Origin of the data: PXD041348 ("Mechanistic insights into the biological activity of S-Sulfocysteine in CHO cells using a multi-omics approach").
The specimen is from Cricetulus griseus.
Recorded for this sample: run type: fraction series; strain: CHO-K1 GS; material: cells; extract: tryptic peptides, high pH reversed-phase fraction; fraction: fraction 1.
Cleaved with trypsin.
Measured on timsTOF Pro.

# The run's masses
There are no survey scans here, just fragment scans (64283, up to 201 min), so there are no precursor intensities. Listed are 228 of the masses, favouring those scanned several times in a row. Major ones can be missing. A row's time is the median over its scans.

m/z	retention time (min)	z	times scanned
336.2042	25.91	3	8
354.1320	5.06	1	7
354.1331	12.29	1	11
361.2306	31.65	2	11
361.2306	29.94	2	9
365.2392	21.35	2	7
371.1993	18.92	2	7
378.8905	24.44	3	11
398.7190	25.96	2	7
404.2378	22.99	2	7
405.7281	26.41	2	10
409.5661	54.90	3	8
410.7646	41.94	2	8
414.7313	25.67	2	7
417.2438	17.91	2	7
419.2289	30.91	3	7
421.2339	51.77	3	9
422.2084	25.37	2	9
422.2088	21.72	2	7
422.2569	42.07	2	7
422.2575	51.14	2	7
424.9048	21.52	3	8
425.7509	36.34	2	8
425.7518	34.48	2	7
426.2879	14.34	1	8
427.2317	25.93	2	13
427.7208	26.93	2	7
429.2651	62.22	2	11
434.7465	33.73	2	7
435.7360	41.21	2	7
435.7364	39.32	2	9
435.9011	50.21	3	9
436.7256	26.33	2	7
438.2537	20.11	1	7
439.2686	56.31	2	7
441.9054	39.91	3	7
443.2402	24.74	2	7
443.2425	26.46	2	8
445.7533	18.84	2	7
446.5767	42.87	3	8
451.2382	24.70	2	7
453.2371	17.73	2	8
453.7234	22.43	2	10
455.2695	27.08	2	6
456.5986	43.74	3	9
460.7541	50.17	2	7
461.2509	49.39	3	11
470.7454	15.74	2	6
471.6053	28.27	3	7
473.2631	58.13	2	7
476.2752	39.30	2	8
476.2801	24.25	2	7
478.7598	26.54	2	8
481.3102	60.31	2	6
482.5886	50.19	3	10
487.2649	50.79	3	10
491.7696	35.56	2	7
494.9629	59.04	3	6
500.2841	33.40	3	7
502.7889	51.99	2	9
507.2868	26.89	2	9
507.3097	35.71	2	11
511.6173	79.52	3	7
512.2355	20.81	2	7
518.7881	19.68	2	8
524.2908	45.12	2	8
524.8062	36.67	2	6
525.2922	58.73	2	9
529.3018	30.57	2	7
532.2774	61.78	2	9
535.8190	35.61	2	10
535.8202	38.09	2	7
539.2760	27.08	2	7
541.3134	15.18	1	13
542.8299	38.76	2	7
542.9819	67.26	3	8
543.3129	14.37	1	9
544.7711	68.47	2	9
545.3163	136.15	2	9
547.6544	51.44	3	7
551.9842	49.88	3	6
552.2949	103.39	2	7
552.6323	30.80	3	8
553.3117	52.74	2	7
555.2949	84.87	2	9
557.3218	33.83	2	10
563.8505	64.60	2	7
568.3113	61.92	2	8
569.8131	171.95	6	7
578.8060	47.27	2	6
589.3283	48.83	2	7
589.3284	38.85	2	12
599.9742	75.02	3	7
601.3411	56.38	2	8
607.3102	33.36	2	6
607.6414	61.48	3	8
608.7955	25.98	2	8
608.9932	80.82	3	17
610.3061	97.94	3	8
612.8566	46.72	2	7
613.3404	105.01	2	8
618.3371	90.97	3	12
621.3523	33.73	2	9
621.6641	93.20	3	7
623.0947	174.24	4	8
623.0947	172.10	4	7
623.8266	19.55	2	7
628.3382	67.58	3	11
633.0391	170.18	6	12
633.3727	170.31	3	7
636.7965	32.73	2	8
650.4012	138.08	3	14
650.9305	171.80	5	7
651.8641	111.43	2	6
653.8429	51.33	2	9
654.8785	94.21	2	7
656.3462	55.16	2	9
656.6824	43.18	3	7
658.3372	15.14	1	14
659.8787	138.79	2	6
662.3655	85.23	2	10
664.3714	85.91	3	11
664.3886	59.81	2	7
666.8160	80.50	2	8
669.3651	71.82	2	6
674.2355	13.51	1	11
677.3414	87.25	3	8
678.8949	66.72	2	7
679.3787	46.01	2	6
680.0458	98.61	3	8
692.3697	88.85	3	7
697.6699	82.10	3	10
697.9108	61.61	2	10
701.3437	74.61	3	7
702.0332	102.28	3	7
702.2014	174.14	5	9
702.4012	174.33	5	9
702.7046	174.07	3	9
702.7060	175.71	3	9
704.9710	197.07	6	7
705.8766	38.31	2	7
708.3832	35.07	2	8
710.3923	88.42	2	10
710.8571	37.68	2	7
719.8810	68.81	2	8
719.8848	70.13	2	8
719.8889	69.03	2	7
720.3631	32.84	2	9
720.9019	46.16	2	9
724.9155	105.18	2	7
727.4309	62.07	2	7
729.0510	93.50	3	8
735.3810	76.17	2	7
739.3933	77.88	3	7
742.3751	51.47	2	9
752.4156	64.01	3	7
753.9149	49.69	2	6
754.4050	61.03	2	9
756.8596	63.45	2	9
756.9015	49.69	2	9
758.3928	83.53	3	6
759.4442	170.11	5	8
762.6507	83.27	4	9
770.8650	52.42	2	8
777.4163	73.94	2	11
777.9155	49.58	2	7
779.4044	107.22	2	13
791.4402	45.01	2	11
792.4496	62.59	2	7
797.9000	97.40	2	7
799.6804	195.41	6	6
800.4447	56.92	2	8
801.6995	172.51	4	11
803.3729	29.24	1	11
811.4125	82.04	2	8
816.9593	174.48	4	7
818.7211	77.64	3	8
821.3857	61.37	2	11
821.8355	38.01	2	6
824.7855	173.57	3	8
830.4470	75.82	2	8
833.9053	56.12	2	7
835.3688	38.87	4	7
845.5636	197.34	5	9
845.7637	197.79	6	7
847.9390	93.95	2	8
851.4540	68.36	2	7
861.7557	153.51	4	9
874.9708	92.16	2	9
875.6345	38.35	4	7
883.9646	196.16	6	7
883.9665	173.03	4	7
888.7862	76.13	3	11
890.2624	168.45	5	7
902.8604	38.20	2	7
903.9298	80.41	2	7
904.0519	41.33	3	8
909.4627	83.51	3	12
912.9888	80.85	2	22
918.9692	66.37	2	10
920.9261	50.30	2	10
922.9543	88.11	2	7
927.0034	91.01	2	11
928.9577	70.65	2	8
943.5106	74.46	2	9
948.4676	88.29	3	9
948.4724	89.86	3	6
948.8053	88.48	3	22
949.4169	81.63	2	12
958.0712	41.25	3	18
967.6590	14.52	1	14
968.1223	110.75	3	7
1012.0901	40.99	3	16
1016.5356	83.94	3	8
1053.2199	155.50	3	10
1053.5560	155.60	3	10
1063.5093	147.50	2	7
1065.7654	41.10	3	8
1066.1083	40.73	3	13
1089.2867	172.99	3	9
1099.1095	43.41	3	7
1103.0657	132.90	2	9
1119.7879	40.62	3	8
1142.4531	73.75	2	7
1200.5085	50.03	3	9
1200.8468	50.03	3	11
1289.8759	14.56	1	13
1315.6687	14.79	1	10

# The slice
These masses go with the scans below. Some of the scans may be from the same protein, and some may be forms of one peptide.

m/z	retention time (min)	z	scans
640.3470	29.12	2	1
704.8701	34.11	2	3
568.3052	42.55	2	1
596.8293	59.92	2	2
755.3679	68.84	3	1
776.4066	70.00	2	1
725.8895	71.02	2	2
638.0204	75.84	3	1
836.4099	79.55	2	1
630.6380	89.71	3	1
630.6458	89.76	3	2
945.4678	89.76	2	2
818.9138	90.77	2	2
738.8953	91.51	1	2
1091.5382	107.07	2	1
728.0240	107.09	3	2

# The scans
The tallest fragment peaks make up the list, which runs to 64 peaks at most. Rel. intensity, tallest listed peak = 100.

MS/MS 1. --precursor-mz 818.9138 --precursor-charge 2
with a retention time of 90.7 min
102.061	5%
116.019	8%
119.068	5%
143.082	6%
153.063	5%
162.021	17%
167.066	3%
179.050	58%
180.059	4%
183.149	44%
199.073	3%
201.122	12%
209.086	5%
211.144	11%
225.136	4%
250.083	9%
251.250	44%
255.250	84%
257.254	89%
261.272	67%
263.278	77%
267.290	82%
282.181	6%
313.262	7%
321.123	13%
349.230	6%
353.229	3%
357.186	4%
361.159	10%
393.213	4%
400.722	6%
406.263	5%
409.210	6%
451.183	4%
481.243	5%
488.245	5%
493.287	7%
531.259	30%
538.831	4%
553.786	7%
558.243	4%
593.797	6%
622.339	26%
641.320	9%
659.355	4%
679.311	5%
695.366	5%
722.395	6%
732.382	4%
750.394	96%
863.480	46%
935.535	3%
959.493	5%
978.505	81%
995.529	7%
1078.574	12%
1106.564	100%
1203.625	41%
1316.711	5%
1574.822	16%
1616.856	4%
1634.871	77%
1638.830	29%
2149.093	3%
Marked peaks: y1+ = 179.050 | y2+ = 250.083 | y3+ = 321.123 | y5+ = 531.259 | b1+ = 406.263 | b2+ = 493.287 | b3+ = 622.339 | b4+ = 750.394 | b5+ = 863.480 | b6+ = 978.505 | b7+ = 1106.564 | b8+ = 1203.625 | b9+ = 1316.711 | b4-H2O+ = 732.382 | a7+ = 1078.574 | internal-PIA = 282.181
Candidate: (+304.21)-TSEQLDQPIAAC(+57.02) (prob. 99%)

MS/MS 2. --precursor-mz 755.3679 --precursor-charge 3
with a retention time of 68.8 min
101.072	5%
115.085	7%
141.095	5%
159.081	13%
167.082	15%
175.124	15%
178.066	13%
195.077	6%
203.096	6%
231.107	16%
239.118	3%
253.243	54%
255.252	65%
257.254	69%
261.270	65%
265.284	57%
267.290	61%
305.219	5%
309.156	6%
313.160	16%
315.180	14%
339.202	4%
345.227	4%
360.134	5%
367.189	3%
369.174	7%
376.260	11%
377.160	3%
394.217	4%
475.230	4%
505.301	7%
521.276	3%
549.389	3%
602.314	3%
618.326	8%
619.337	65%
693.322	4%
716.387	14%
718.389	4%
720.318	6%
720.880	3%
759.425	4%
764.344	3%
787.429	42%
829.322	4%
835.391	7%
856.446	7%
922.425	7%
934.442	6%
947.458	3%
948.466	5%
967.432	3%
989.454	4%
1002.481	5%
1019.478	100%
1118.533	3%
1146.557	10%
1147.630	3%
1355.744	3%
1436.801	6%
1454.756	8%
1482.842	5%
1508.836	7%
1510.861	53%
Marked peaks: y7+ = 693.322 | y9+ = 835.391 | y10+ = 922.425 | y11+ = 1019.478 | y12+ = 1118.533 | b2+ = 505.301 | b3+ = 619.337 | b4+ = 716.387 | b5+ = 787.429 | b6+ = 947.458 | b8+ = 1146.557 | b3-NH3+ = 602.314 | internal-AC(+57.02)Q = 360.134 | imm(Q) = 101.072
Candidate: (+304.21)-AENPAC(+57.02)QAVPSAASSASGER (prob. 99%)

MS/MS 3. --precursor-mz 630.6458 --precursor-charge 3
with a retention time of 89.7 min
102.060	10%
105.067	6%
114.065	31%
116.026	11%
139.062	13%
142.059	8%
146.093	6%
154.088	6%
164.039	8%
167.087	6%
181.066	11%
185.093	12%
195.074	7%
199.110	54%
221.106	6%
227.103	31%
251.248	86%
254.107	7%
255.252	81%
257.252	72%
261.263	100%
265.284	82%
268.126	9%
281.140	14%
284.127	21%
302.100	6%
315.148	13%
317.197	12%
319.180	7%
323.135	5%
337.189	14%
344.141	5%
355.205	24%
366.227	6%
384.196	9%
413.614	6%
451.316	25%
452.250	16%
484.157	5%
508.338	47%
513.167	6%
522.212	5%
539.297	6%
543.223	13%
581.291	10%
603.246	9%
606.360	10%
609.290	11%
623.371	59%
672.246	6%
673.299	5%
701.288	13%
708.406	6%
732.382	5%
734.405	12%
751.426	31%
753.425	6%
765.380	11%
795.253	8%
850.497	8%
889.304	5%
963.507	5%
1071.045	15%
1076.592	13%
Marked peaks: y1+ = 451.316 | y2+ = 508.338 | y3+ = 623.371 | y4+ = 751.426 | y5+ = 850.497 | y7+ = 1076.592 | b2+ = 185.093 | y4-NH3+ = 734.405
Candidate: (+42.01)-AASC(+57.02)PEGVPEVQDGK(+304.21) (prob. 99%)

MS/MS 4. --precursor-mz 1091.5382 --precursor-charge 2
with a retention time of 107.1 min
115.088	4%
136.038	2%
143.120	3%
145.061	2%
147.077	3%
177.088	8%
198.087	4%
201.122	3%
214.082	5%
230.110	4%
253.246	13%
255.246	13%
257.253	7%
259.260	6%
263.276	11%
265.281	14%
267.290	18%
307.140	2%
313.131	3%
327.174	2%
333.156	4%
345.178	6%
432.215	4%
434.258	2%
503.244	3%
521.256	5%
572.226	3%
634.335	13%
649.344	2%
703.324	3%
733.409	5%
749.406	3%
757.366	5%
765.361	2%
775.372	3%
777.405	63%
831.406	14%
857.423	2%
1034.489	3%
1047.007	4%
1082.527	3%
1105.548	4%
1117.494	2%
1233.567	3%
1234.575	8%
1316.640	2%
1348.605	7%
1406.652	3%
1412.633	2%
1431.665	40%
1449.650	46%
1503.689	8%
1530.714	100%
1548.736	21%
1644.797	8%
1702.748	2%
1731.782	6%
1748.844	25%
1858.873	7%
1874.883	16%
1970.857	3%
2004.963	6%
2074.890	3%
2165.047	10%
Marked peaks: y2+ = 177.088 | y6+ = 521.256 | y7+ = 634.335 | y8+ = 733.409 | b1+ = 434.258 | b3+ = 649.344 | b4+ = 777.405 | b6+ = 1034.489 | b7+ = 1105.548 | b8+ = 1234.575 | b9+ = 1348.605 | b10+ = 1449.650 | b11+ = 1548.736 | b13+ = 1748.844 | y6-H2O+ = 503.244 | y17-NH3+ = 1731.782 | b5-NH3+ = 857.423 | b10-H2O+ = 1431.665 | b11-H2O+ = 1530.714 | b12-NH3+ = 1644.797 | b15-H2O+ = 1874.883 | a4+ = 749.406 | precursor-H2O++ = 1082.527 | internal-SG = 145.061 | internal-TV = 201.122 | internal-LSSG = 345.178
Candidate: (+304.21)-EQSQPC(+57.02)AENTVLSSGLSA (prob. 99%)

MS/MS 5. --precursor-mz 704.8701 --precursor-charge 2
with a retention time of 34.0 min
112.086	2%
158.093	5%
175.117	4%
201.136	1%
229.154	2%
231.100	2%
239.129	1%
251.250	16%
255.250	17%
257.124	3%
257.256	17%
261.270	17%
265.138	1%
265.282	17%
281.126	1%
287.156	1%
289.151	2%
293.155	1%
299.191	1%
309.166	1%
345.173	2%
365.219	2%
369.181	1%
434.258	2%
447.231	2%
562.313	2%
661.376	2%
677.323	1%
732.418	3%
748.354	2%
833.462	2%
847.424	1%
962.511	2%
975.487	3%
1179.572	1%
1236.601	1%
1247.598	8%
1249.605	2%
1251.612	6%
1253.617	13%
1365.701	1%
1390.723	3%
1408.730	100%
Marked peaks: y1+ = 175.117 | y4+ = 447.231 | y6+ = 677.323 | y7+ = 748.354 | y8+ = 847.424 | y9+ = 975.487 | b1+ = 434.258 | b2+ = 562.313 | b3+ = 661.376 | b4+ = 732.418 | b5+ = 833.462 | b6+ = 962.511 | y1-NH3+ = 158.093 | precursor+ = 1408.730 | imm(R-NH3) = 112.086
Candidate: (+304.21)-EQVATEQGSR (prob. 90%)

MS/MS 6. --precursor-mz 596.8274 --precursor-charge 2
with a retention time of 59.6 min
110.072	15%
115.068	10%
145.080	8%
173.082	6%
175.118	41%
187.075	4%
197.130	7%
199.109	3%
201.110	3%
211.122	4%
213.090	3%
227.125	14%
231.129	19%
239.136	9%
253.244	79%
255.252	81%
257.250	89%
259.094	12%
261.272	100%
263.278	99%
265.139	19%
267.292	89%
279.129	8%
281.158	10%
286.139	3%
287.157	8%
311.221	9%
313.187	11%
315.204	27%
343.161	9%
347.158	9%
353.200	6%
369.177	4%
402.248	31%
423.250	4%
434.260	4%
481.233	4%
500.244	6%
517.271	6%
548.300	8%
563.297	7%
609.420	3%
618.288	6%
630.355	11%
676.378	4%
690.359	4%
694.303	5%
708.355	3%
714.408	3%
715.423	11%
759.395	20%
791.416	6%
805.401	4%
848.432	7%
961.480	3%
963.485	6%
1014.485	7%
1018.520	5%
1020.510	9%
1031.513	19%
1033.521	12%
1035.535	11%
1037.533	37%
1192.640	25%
Marked peaks: y1+ = 175.118 | y4+ = 402.248 | y5+ = 517.271 | y6+ = 630.355 | y7+ = 759.395 | b1+ = 434.260 | b2+ = 563.297 | b3+ = 676.378 | b4+ = 791.416 | b5+ = 848.432 | b7+ = 1018.520 | y5-NH3+ = 500.244 | precursor+ = 1192.640
Candidate: (+304.21)-EEIDGVAR (prob. 90%)

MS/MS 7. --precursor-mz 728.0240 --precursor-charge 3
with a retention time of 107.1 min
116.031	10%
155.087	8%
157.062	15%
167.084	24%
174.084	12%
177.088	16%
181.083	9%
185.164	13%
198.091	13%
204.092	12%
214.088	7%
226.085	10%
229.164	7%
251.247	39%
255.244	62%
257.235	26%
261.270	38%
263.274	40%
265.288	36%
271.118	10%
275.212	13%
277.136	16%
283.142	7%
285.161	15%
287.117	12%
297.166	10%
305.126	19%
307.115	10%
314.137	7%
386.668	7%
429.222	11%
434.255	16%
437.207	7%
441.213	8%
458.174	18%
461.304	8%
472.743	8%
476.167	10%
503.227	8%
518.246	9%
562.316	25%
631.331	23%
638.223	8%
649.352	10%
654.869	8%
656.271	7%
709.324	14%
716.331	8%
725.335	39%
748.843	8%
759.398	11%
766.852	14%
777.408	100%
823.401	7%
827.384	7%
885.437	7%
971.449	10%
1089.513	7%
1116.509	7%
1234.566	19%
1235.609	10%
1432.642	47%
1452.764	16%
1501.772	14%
Same neutral mass as scan 4, in a different charge state and at about the same time. The peaks in common include scan 4's b1+, b3+, b4+, b8+ and y2+.
Marked peaks: y2+ = 177.088 | b1+ = 434.255 | b2+ = 562.316 | b3+ = 649.352 | b4+ = 777.408 | b8+ = 1234.566 | b3-H2O+ = 631.331 | b4-H2O+ = 759.398 | b10-NH3+ = 1432.642 | internal-QSQP = 441.213 | internal-PC(+57.02)AE = 458.174
Candidate: (+304.21)-EQSQPC(+57.02)AENTVLSSGLSA (prob. 90%)

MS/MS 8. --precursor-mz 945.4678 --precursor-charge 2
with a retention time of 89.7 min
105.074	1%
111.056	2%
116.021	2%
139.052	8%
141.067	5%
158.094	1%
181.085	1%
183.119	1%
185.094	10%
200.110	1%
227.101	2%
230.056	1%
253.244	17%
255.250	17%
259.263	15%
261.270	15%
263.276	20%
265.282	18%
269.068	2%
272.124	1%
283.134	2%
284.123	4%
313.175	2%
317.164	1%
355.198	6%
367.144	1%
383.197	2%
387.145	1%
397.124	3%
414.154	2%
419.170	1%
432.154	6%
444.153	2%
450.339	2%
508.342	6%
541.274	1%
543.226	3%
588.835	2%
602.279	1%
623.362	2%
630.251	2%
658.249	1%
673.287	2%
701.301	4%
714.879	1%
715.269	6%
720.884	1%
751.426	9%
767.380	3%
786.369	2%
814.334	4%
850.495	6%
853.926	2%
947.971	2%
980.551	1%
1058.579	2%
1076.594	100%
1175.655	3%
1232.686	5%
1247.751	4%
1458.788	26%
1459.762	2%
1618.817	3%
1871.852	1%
Same neutral mass as scan 3, at another charge and at about the same time. Shared peaks include that scan's b2+, y2+, y3+, y4+, y5+ and y7+.
Marked peaks: y2+ = 508.342 | y3+ = 623.362 | y4+ = 751.426 | y5+ = 850.495 | y7+ = 1076.594 | y8+ = 1175.655 | y9+ = 1232.686 | y11+ = 1458.788 | y12+ = 1618.817 | b2+ = 185.094 | b3+ = 272.124 | b4+ = 432.154 | b6+ = 658.249 | b7+ = 715.269 | b8+ = 814.334 | y7-H2O+ = 1058.579 | y11-H2O++ = 720.884 | a6+ = 630.251 | internal-PE = 227.101 | internal-PEG = 284.123 | internal-C(+57.02)PEG = 444.153
Candidate: (+42.01)-AASC(+57.02)PEGVPEVQDGK(+304.21) (prob. 99%)

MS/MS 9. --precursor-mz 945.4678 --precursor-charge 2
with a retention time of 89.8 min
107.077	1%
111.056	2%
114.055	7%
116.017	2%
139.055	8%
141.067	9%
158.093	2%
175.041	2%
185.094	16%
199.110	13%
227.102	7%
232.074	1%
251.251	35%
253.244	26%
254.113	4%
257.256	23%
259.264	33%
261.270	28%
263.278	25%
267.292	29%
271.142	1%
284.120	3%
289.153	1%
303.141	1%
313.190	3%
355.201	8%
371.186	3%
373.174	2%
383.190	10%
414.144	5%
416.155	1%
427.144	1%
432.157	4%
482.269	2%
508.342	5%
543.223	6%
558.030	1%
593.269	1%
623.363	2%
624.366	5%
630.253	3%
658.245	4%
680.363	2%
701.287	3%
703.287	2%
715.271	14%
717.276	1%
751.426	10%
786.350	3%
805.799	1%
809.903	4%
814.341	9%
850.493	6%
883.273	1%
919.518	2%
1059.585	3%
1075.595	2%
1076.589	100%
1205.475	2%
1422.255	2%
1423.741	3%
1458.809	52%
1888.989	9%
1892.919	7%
The same precursor as scan 8 and at about the same time. Recurring here: that scan's b6+, b7+, b8+, y2+, y3+, y4+, y5+ and y7+.
Marked peaks: y2+ = 508.342 | y3+ = 623.363 | y4+ = 751.426 | y5+ = 850.493 | y7+ = 1076.589 | y12++ = 809.903 | b1+ = 114.055 | b2+ = 185.094 | b4+ = 432.157 | b6+ = 658.245 | b7+ = 715.271 | b8+ = 814.341 | b3-H2O+ = 254.113 | b4-H2O+ = 414.144 | a6+ = 630.253 | a8+ = 786.350 | internal-PEGV = 383.190
Candidate: (+42.01)-AASC(+57.02)PEGVPEVQDGK(+304.21) (prob. 99%)

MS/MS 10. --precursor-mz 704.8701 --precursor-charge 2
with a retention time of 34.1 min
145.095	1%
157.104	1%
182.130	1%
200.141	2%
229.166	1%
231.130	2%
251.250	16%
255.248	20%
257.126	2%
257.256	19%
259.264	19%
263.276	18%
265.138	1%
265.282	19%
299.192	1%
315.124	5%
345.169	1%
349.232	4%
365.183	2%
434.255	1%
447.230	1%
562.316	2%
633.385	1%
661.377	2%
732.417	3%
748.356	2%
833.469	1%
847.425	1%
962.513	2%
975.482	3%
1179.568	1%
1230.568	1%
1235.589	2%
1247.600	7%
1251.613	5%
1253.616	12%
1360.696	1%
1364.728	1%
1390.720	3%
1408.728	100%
The same precursor as scan 5 and at about the same time. Recurring here: that scan's b3+, b4+, b5+, b6+, y4+, y7+, y8+ and y9+.
Marked peaks: y4+ = 447.230 | y7+ = 748.356 | y8+ = 847.425 | y9+ = 975.482 | b1+ = 434.255 | b2+ = 562.316 | b3+ = 661.377 | b4+ = 732.417 | b5+ = 833.469 | b6+ = 962.513 | a3+ = 633.385 | precursor+ = 1408.728
Candidate: (+304.21)-EQVATEQGSR (prob. 90%)

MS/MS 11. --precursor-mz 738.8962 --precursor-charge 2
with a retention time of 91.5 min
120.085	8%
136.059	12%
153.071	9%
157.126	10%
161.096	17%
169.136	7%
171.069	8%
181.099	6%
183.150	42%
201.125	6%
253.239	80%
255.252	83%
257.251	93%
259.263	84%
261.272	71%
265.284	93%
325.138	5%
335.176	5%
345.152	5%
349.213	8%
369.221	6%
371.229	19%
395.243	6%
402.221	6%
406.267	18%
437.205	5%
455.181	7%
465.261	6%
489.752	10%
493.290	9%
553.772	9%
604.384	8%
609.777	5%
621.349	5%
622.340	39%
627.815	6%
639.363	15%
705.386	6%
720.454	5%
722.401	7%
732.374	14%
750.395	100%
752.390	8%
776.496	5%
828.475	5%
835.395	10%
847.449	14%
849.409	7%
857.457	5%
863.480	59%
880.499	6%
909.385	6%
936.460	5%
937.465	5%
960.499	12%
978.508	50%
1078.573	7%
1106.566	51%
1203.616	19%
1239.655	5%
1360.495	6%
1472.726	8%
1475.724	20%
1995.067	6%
Relative to scan 1, the neutral mass is about 160.04 Da lighter. Recurring here: scan 1's b1+, b2+, b3+, b4+, b5+, b6+, b7+ and b8+. Shifted by that mass: scan 1's y5+ to 371.229 (y4+ here).
Marked peaks: y4+ = 371.229 | b1+ = 406.267 | b2+ = 493.290 | b3+ = 622.340 | b4+ = 750.395 | b5+ = 863.480 | b6+ = 978.508 | b7+ = 1106.566 | b8+ = 1203.616 | b6-H2O+ = 960.499 | a4+ = 722.401 | a7+ = 1078.573
Candidate: (+304.21)-TSEQLDQPIAA (prob. 99%)

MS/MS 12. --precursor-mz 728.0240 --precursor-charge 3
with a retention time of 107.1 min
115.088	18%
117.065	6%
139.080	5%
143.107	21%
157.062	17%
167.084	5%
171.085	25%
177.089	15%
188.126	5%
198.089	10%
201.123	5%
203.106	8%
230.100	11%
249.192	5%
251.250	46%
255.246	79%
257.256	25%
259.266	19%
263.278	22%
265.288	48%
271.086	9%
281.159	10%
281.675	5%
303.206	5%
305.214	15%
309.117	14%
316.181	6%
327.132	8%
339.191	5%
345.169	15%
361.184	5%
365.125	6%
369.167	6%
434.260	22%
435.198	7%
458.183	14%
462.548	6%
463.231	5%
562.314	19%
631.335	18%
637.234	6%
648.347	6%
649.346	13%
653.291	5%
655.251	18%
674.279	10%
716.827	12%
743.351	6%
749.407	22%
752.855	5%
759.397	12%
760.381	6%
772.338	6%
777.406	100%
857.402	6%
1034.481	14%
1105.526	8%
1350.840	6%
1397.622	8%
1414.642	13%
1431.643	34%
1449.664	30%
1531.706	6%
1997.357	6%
The same precursor as scan 7 and at about the same time. Recurring here: that scan's b1+, b2+, b3+, b4+ and y2+.
Marked peaks: y2+ = 177.089 | b1+ = 434.260 | b2+ = 562.314 | b3+ = 649.346 | b4+ = 777.406 | b6+ = 1034.481 | b7+ = 1105.526 | b10+ = 1449.664 | b3-H2O+ = 631.335 | b4-H2O+ = 759.397 | b4-NH3+ = 760.381 | b10-H2O+ = 1431.643 | b11-NH3+ = 1531.706 | a4+ = 749.407 | tag ion = 305.214
Candidate: (+304.21)-EQSQPC(+57.02)AENTVLSSGLSA (prob. 90%)

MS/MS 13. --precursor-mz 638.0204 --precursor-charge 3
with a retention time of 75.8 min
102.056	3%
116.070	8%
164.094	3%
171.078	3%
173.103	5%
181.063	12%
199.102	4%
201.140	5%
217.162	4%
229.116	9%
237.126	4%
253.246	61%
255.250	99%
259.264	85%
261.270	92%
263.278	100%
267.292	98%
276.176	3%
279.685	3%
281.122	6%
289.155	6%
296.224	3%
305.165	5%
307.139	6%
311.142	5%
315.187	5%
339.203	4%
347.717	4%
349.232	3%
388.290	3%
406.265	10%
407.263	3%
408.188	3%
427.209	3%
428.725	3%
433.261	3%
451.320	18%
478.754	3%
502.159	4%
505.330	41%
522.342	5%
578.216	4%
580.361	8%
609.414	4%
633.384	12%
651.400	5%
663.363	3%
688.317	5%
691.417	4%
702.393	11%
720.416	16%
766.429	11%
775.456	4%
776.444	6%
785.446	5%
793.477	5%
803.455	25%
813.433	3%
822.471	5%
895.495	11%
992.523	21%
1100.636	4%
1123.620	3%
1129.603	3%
Marked peaks: y1+ = 451.320 | y2+ = 580.361 | y3+ = 651.400 | y4+ = 766.429 | y6+ = 992.523 | b1+ = 406.265 | b2+ = 505.330 | b3+ = 633.384 | b4+ = 720.416 | b5-H2O+ = 803.455 | b8-NH3+ = 1129.603 | imm(E) = 102.056
Candidate: (+304.21)-TVQSTVPEDAEK(+304.21) (prob. 99%)

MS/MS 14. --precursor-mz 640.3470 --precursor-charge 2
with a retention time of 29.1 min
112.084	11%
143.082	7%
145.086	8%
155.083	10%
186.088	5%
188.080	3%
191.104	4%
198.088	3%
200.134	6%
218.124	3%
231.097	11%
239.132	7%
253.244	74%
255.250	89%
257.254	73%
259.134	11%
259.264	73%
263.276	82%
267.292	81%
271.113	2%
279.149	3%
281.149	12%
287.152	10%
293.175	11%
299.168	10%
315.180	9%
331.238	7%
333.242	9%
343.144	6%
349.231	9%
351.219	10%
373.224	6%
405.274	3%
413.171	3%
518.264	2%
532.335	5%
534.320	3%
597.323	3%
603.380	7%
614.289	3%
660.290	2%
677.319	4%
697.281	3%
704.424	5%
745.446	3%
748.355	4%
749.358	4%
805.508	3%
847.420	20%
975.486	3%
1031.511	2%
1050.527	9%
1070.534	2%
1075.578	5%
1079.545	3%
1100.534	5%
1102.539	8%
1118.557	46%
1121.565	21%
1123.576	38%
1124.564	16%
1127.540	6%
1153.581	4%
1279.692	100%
Marked peaks: y6+ = 677.319 | y7+ = 748.355 | y8+ = 847.420 | b2+ = 532.335 | b3+ = 603.380 | b4+ = 704.424 | y6-NH3+ = 660.290 | a1+ = 405.274 | precursor+ = 1279.692
Candidate: (+304.21)-QVATEQGSR (prob. 45%)

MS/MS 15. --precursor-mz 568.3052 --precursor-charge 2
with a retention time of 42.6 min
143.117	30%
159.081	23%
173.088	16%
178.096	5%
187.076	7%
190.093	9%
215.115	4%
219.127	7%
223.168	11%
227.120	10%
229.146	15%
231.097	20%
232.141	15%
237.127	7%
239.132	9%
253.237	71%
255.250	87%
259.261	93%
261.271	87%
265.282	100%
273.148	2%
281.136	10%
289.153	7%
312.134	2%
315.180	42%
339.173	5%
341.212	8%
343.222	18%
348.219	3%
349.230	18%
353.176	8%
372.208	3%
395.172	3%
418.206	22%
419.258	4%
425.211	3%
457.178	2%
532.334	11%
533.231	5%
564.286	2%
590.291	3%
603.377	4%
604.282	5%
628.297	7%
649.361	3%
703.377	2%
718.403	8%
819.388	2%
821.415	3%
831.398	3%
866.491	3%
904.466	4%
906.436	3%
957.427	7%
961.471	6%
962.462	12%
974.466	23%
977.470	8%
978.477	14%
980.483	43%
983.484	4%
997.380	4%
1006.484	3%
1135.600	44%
Marked peaks: y2+ = 232.141 | y4+ = 418.206 | y5+ = 533.231 | b2+ = 419.258 | b3+ = 532.334 | b4+ = 603.377 | b5+ = 718.403 | b7+ = 904.466 | y2-NH3+ = 215.115 | precursor+ = 1135.600
Candidate: (+304.21)-GGIADADGR (prob. 90%)

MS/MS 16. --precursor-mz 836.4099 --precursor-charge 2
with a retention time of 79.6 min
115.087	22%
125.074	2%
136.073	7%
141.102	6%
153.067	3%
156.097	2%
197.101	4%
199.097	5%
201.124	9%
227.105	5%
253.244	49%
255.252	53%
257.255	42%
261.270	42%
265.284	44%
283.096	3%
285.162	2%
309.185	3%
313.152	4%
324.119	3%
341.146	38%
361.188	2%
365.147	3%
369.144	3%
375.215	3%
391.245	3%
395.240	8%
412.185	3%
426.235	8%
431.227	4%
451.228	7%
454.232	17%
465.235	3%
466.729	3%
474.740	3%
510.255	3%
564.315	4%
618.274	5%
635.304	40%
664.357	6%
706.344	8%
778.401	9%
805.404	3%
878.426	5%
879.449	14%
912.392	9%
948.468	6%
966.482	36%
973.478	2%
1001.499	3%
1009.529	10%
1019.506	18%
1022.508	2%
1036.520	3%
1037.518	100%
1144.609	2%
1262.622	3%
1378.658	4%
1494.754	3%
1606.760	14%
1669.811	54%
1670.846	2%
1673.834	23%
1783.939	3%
Marked peaks: y5+ = 635.304 | y6+ = 706.344 | b4+ = 664.357 | b5+ = 778.401 | b6+ = 879.449 | b7+ = 966.482 | b8+ = 1037.518 | b10+ = 1262.622 | y5-NH3+ = 618.274 | b7-H2O+ = 948.468 | b8-H2O+ = 1019.506 | a8+ = 1009.529 | internal-PQD = 341.146 | internal-APQD = 412.185 | internal-PQDI = 454.232
Candidate: (+304.21)-SNGTNTSAPQDIY (prob. 99%)

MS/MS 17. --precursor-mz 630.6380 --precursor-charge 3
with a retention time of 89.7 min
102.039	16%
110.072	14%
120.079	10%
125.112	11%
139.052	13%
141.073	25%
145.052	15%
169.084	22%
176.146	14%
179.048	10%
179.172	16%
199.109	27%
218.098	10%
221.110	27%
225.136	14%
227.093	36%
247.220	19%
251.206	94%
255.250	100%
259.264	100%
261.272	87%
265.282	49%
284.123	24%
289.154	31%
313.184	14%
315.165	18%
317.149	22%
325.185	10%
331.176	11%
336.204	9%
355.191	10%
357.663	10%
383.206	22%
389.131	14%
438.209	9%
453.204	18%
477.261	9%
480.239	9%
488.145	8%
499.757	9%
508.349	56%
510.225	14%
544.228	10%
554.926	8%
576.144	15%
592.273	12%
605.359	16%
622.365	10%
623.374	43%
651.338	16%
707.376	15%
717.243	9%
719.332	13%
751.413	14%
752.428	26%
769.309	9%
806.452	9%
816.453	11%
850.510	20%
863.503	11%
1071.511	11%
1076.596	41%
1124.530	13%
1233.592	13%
Same precursor as scan 3 and at about the same time. The peaks in common include scan 3's y2+, y3+, y4+, y5+ and y7+.
Marked peaks: y2+ = 508.349 | y3+ = 623.374 | y4+ = 751.413 | y5+ = 850.510 | y7+ = 1076.596 | y3-H2O+ = 605.359
Candidate: (+42.01)-AASC(+57.02)PEGVPEVQDGK(+304.21) (prob. 90%)

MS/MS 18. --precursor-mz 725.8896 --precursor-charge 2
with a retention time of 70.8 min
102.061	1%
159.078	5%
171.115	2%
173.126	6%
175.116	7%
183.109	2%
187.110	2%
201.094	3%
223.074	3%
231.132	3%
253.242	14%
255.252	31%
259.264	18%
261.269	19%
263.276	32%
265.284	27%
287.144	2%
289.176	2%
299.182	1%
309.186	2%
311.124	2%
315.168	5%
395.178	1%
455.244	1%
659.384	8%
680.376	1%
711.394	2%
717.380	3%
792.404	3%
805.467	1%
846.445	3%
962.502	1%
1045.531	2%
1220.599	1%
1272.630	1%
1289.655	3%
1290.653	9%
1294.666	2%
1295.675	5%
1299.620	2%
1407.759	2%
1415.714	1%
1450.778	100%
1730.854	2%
Marked peaks: y1+ = 175.116 | y6+ = 659.384 | y10+ = 1045.531 | b5+ = 792.404 | b7+ = 962.502 | precursor-NH3++ = 717.380 | precursor+ = 1450.778
Candidate: (+304.21)-TAEADVASLNR (prob. 50%)

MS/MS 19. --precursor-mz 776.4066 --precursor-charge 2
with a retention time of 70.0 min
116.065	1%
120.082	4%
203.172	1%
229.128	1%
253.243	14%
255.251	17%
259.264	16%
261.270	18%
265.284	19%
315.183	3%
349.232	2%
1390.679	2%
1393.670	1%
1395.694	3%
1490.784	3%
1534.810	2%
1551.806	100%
Marked peaks: precursor+ = 1551.806 | imm(F) = 120.082
Candidate: (+304.21)-QLENQPSEFR (prob. 60%)

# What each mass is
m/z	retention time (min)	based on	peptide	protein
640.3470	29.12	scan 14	(+304.21)-QVATEQGSR (only a guess)	Sccpdh, if the peptide is right
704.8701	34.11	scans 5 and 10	(+304.21)-EQVATEQGSR	Sccpdh
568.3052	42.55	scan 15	(+304.21)-GGIADADGR	Mpdz
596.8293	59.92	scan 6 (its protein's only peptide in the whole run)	(+304.21)-EEIDGVAR	Protein SCO1 homolog, mitochondrial isoform X2 (A0A3L7GMK4) (rests on one peptide)
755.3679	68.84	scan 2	(+304.21)-AENPAC(+57.02)QAVPSAASSASGER	Mpdz
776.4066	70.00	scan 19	(+304.21)-QLENQPSEFR (uncertain)	Rae1, if the peptide is right
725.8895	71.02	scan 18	(+304.21)-TAEADVASLNR (uncertain)	Tpm1, if the peptide is right
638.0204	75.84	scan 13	(+304.21)-TVQSTVPEDAEK(+304.21)	Dock11
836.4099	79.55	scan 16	(+304.21)-SNGTNTSAPQDIY	Rae1
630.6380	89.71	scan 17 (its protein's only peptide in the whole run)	(+42.01)-AASC(+57.02)PEGVPEVQDGK(+304.21)	Mettl2a (rests on one peptide)
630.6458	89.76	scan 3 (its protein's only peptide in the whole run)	(+42.01)-AASC(+57.02)PEGVPEVQDGK(+304.21)	Mettl2a (rests on one peptide)
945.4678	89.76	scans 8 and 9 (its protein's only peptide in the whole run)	(+42.01)-AASC(+57.02)PEGVPEVQDGK(+304.21)	Mettl2a (rests on one peptide)
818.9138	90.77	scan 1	(+304.21)-TSEQLDQPIAAC(+57.02)	Rae1
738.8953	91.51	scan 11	(+304.21)-TSEQLDQPIAA	Rae1
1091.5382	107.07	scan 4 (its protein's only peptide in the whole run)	(+304.21)-EQSQPC(+57.02)AENTVLSSGLSA	Csnk2a2 (rests on one peptide)
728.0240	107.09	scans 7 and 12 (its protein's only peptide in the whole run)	(+304.21)-EQSQPC(+57.02)AENTVLSSGLSA	Csnk2a2 (rests on one peptide)

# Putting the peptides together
- Scans 1, 11 and 16: 3 peptides of mRNA export factor (Rae1, G3HBL0). These scans cover residues 262-274 and 310-321 of its 368 residues. Scan 19 may belong here too.
- Scans 2 and 15: 2 peptides of Multiple PDZ domain protein (Mpdz, A0A8C2N0K3). These scans cover residues 1559-1578 and 1751-1759 of its 2064 residues.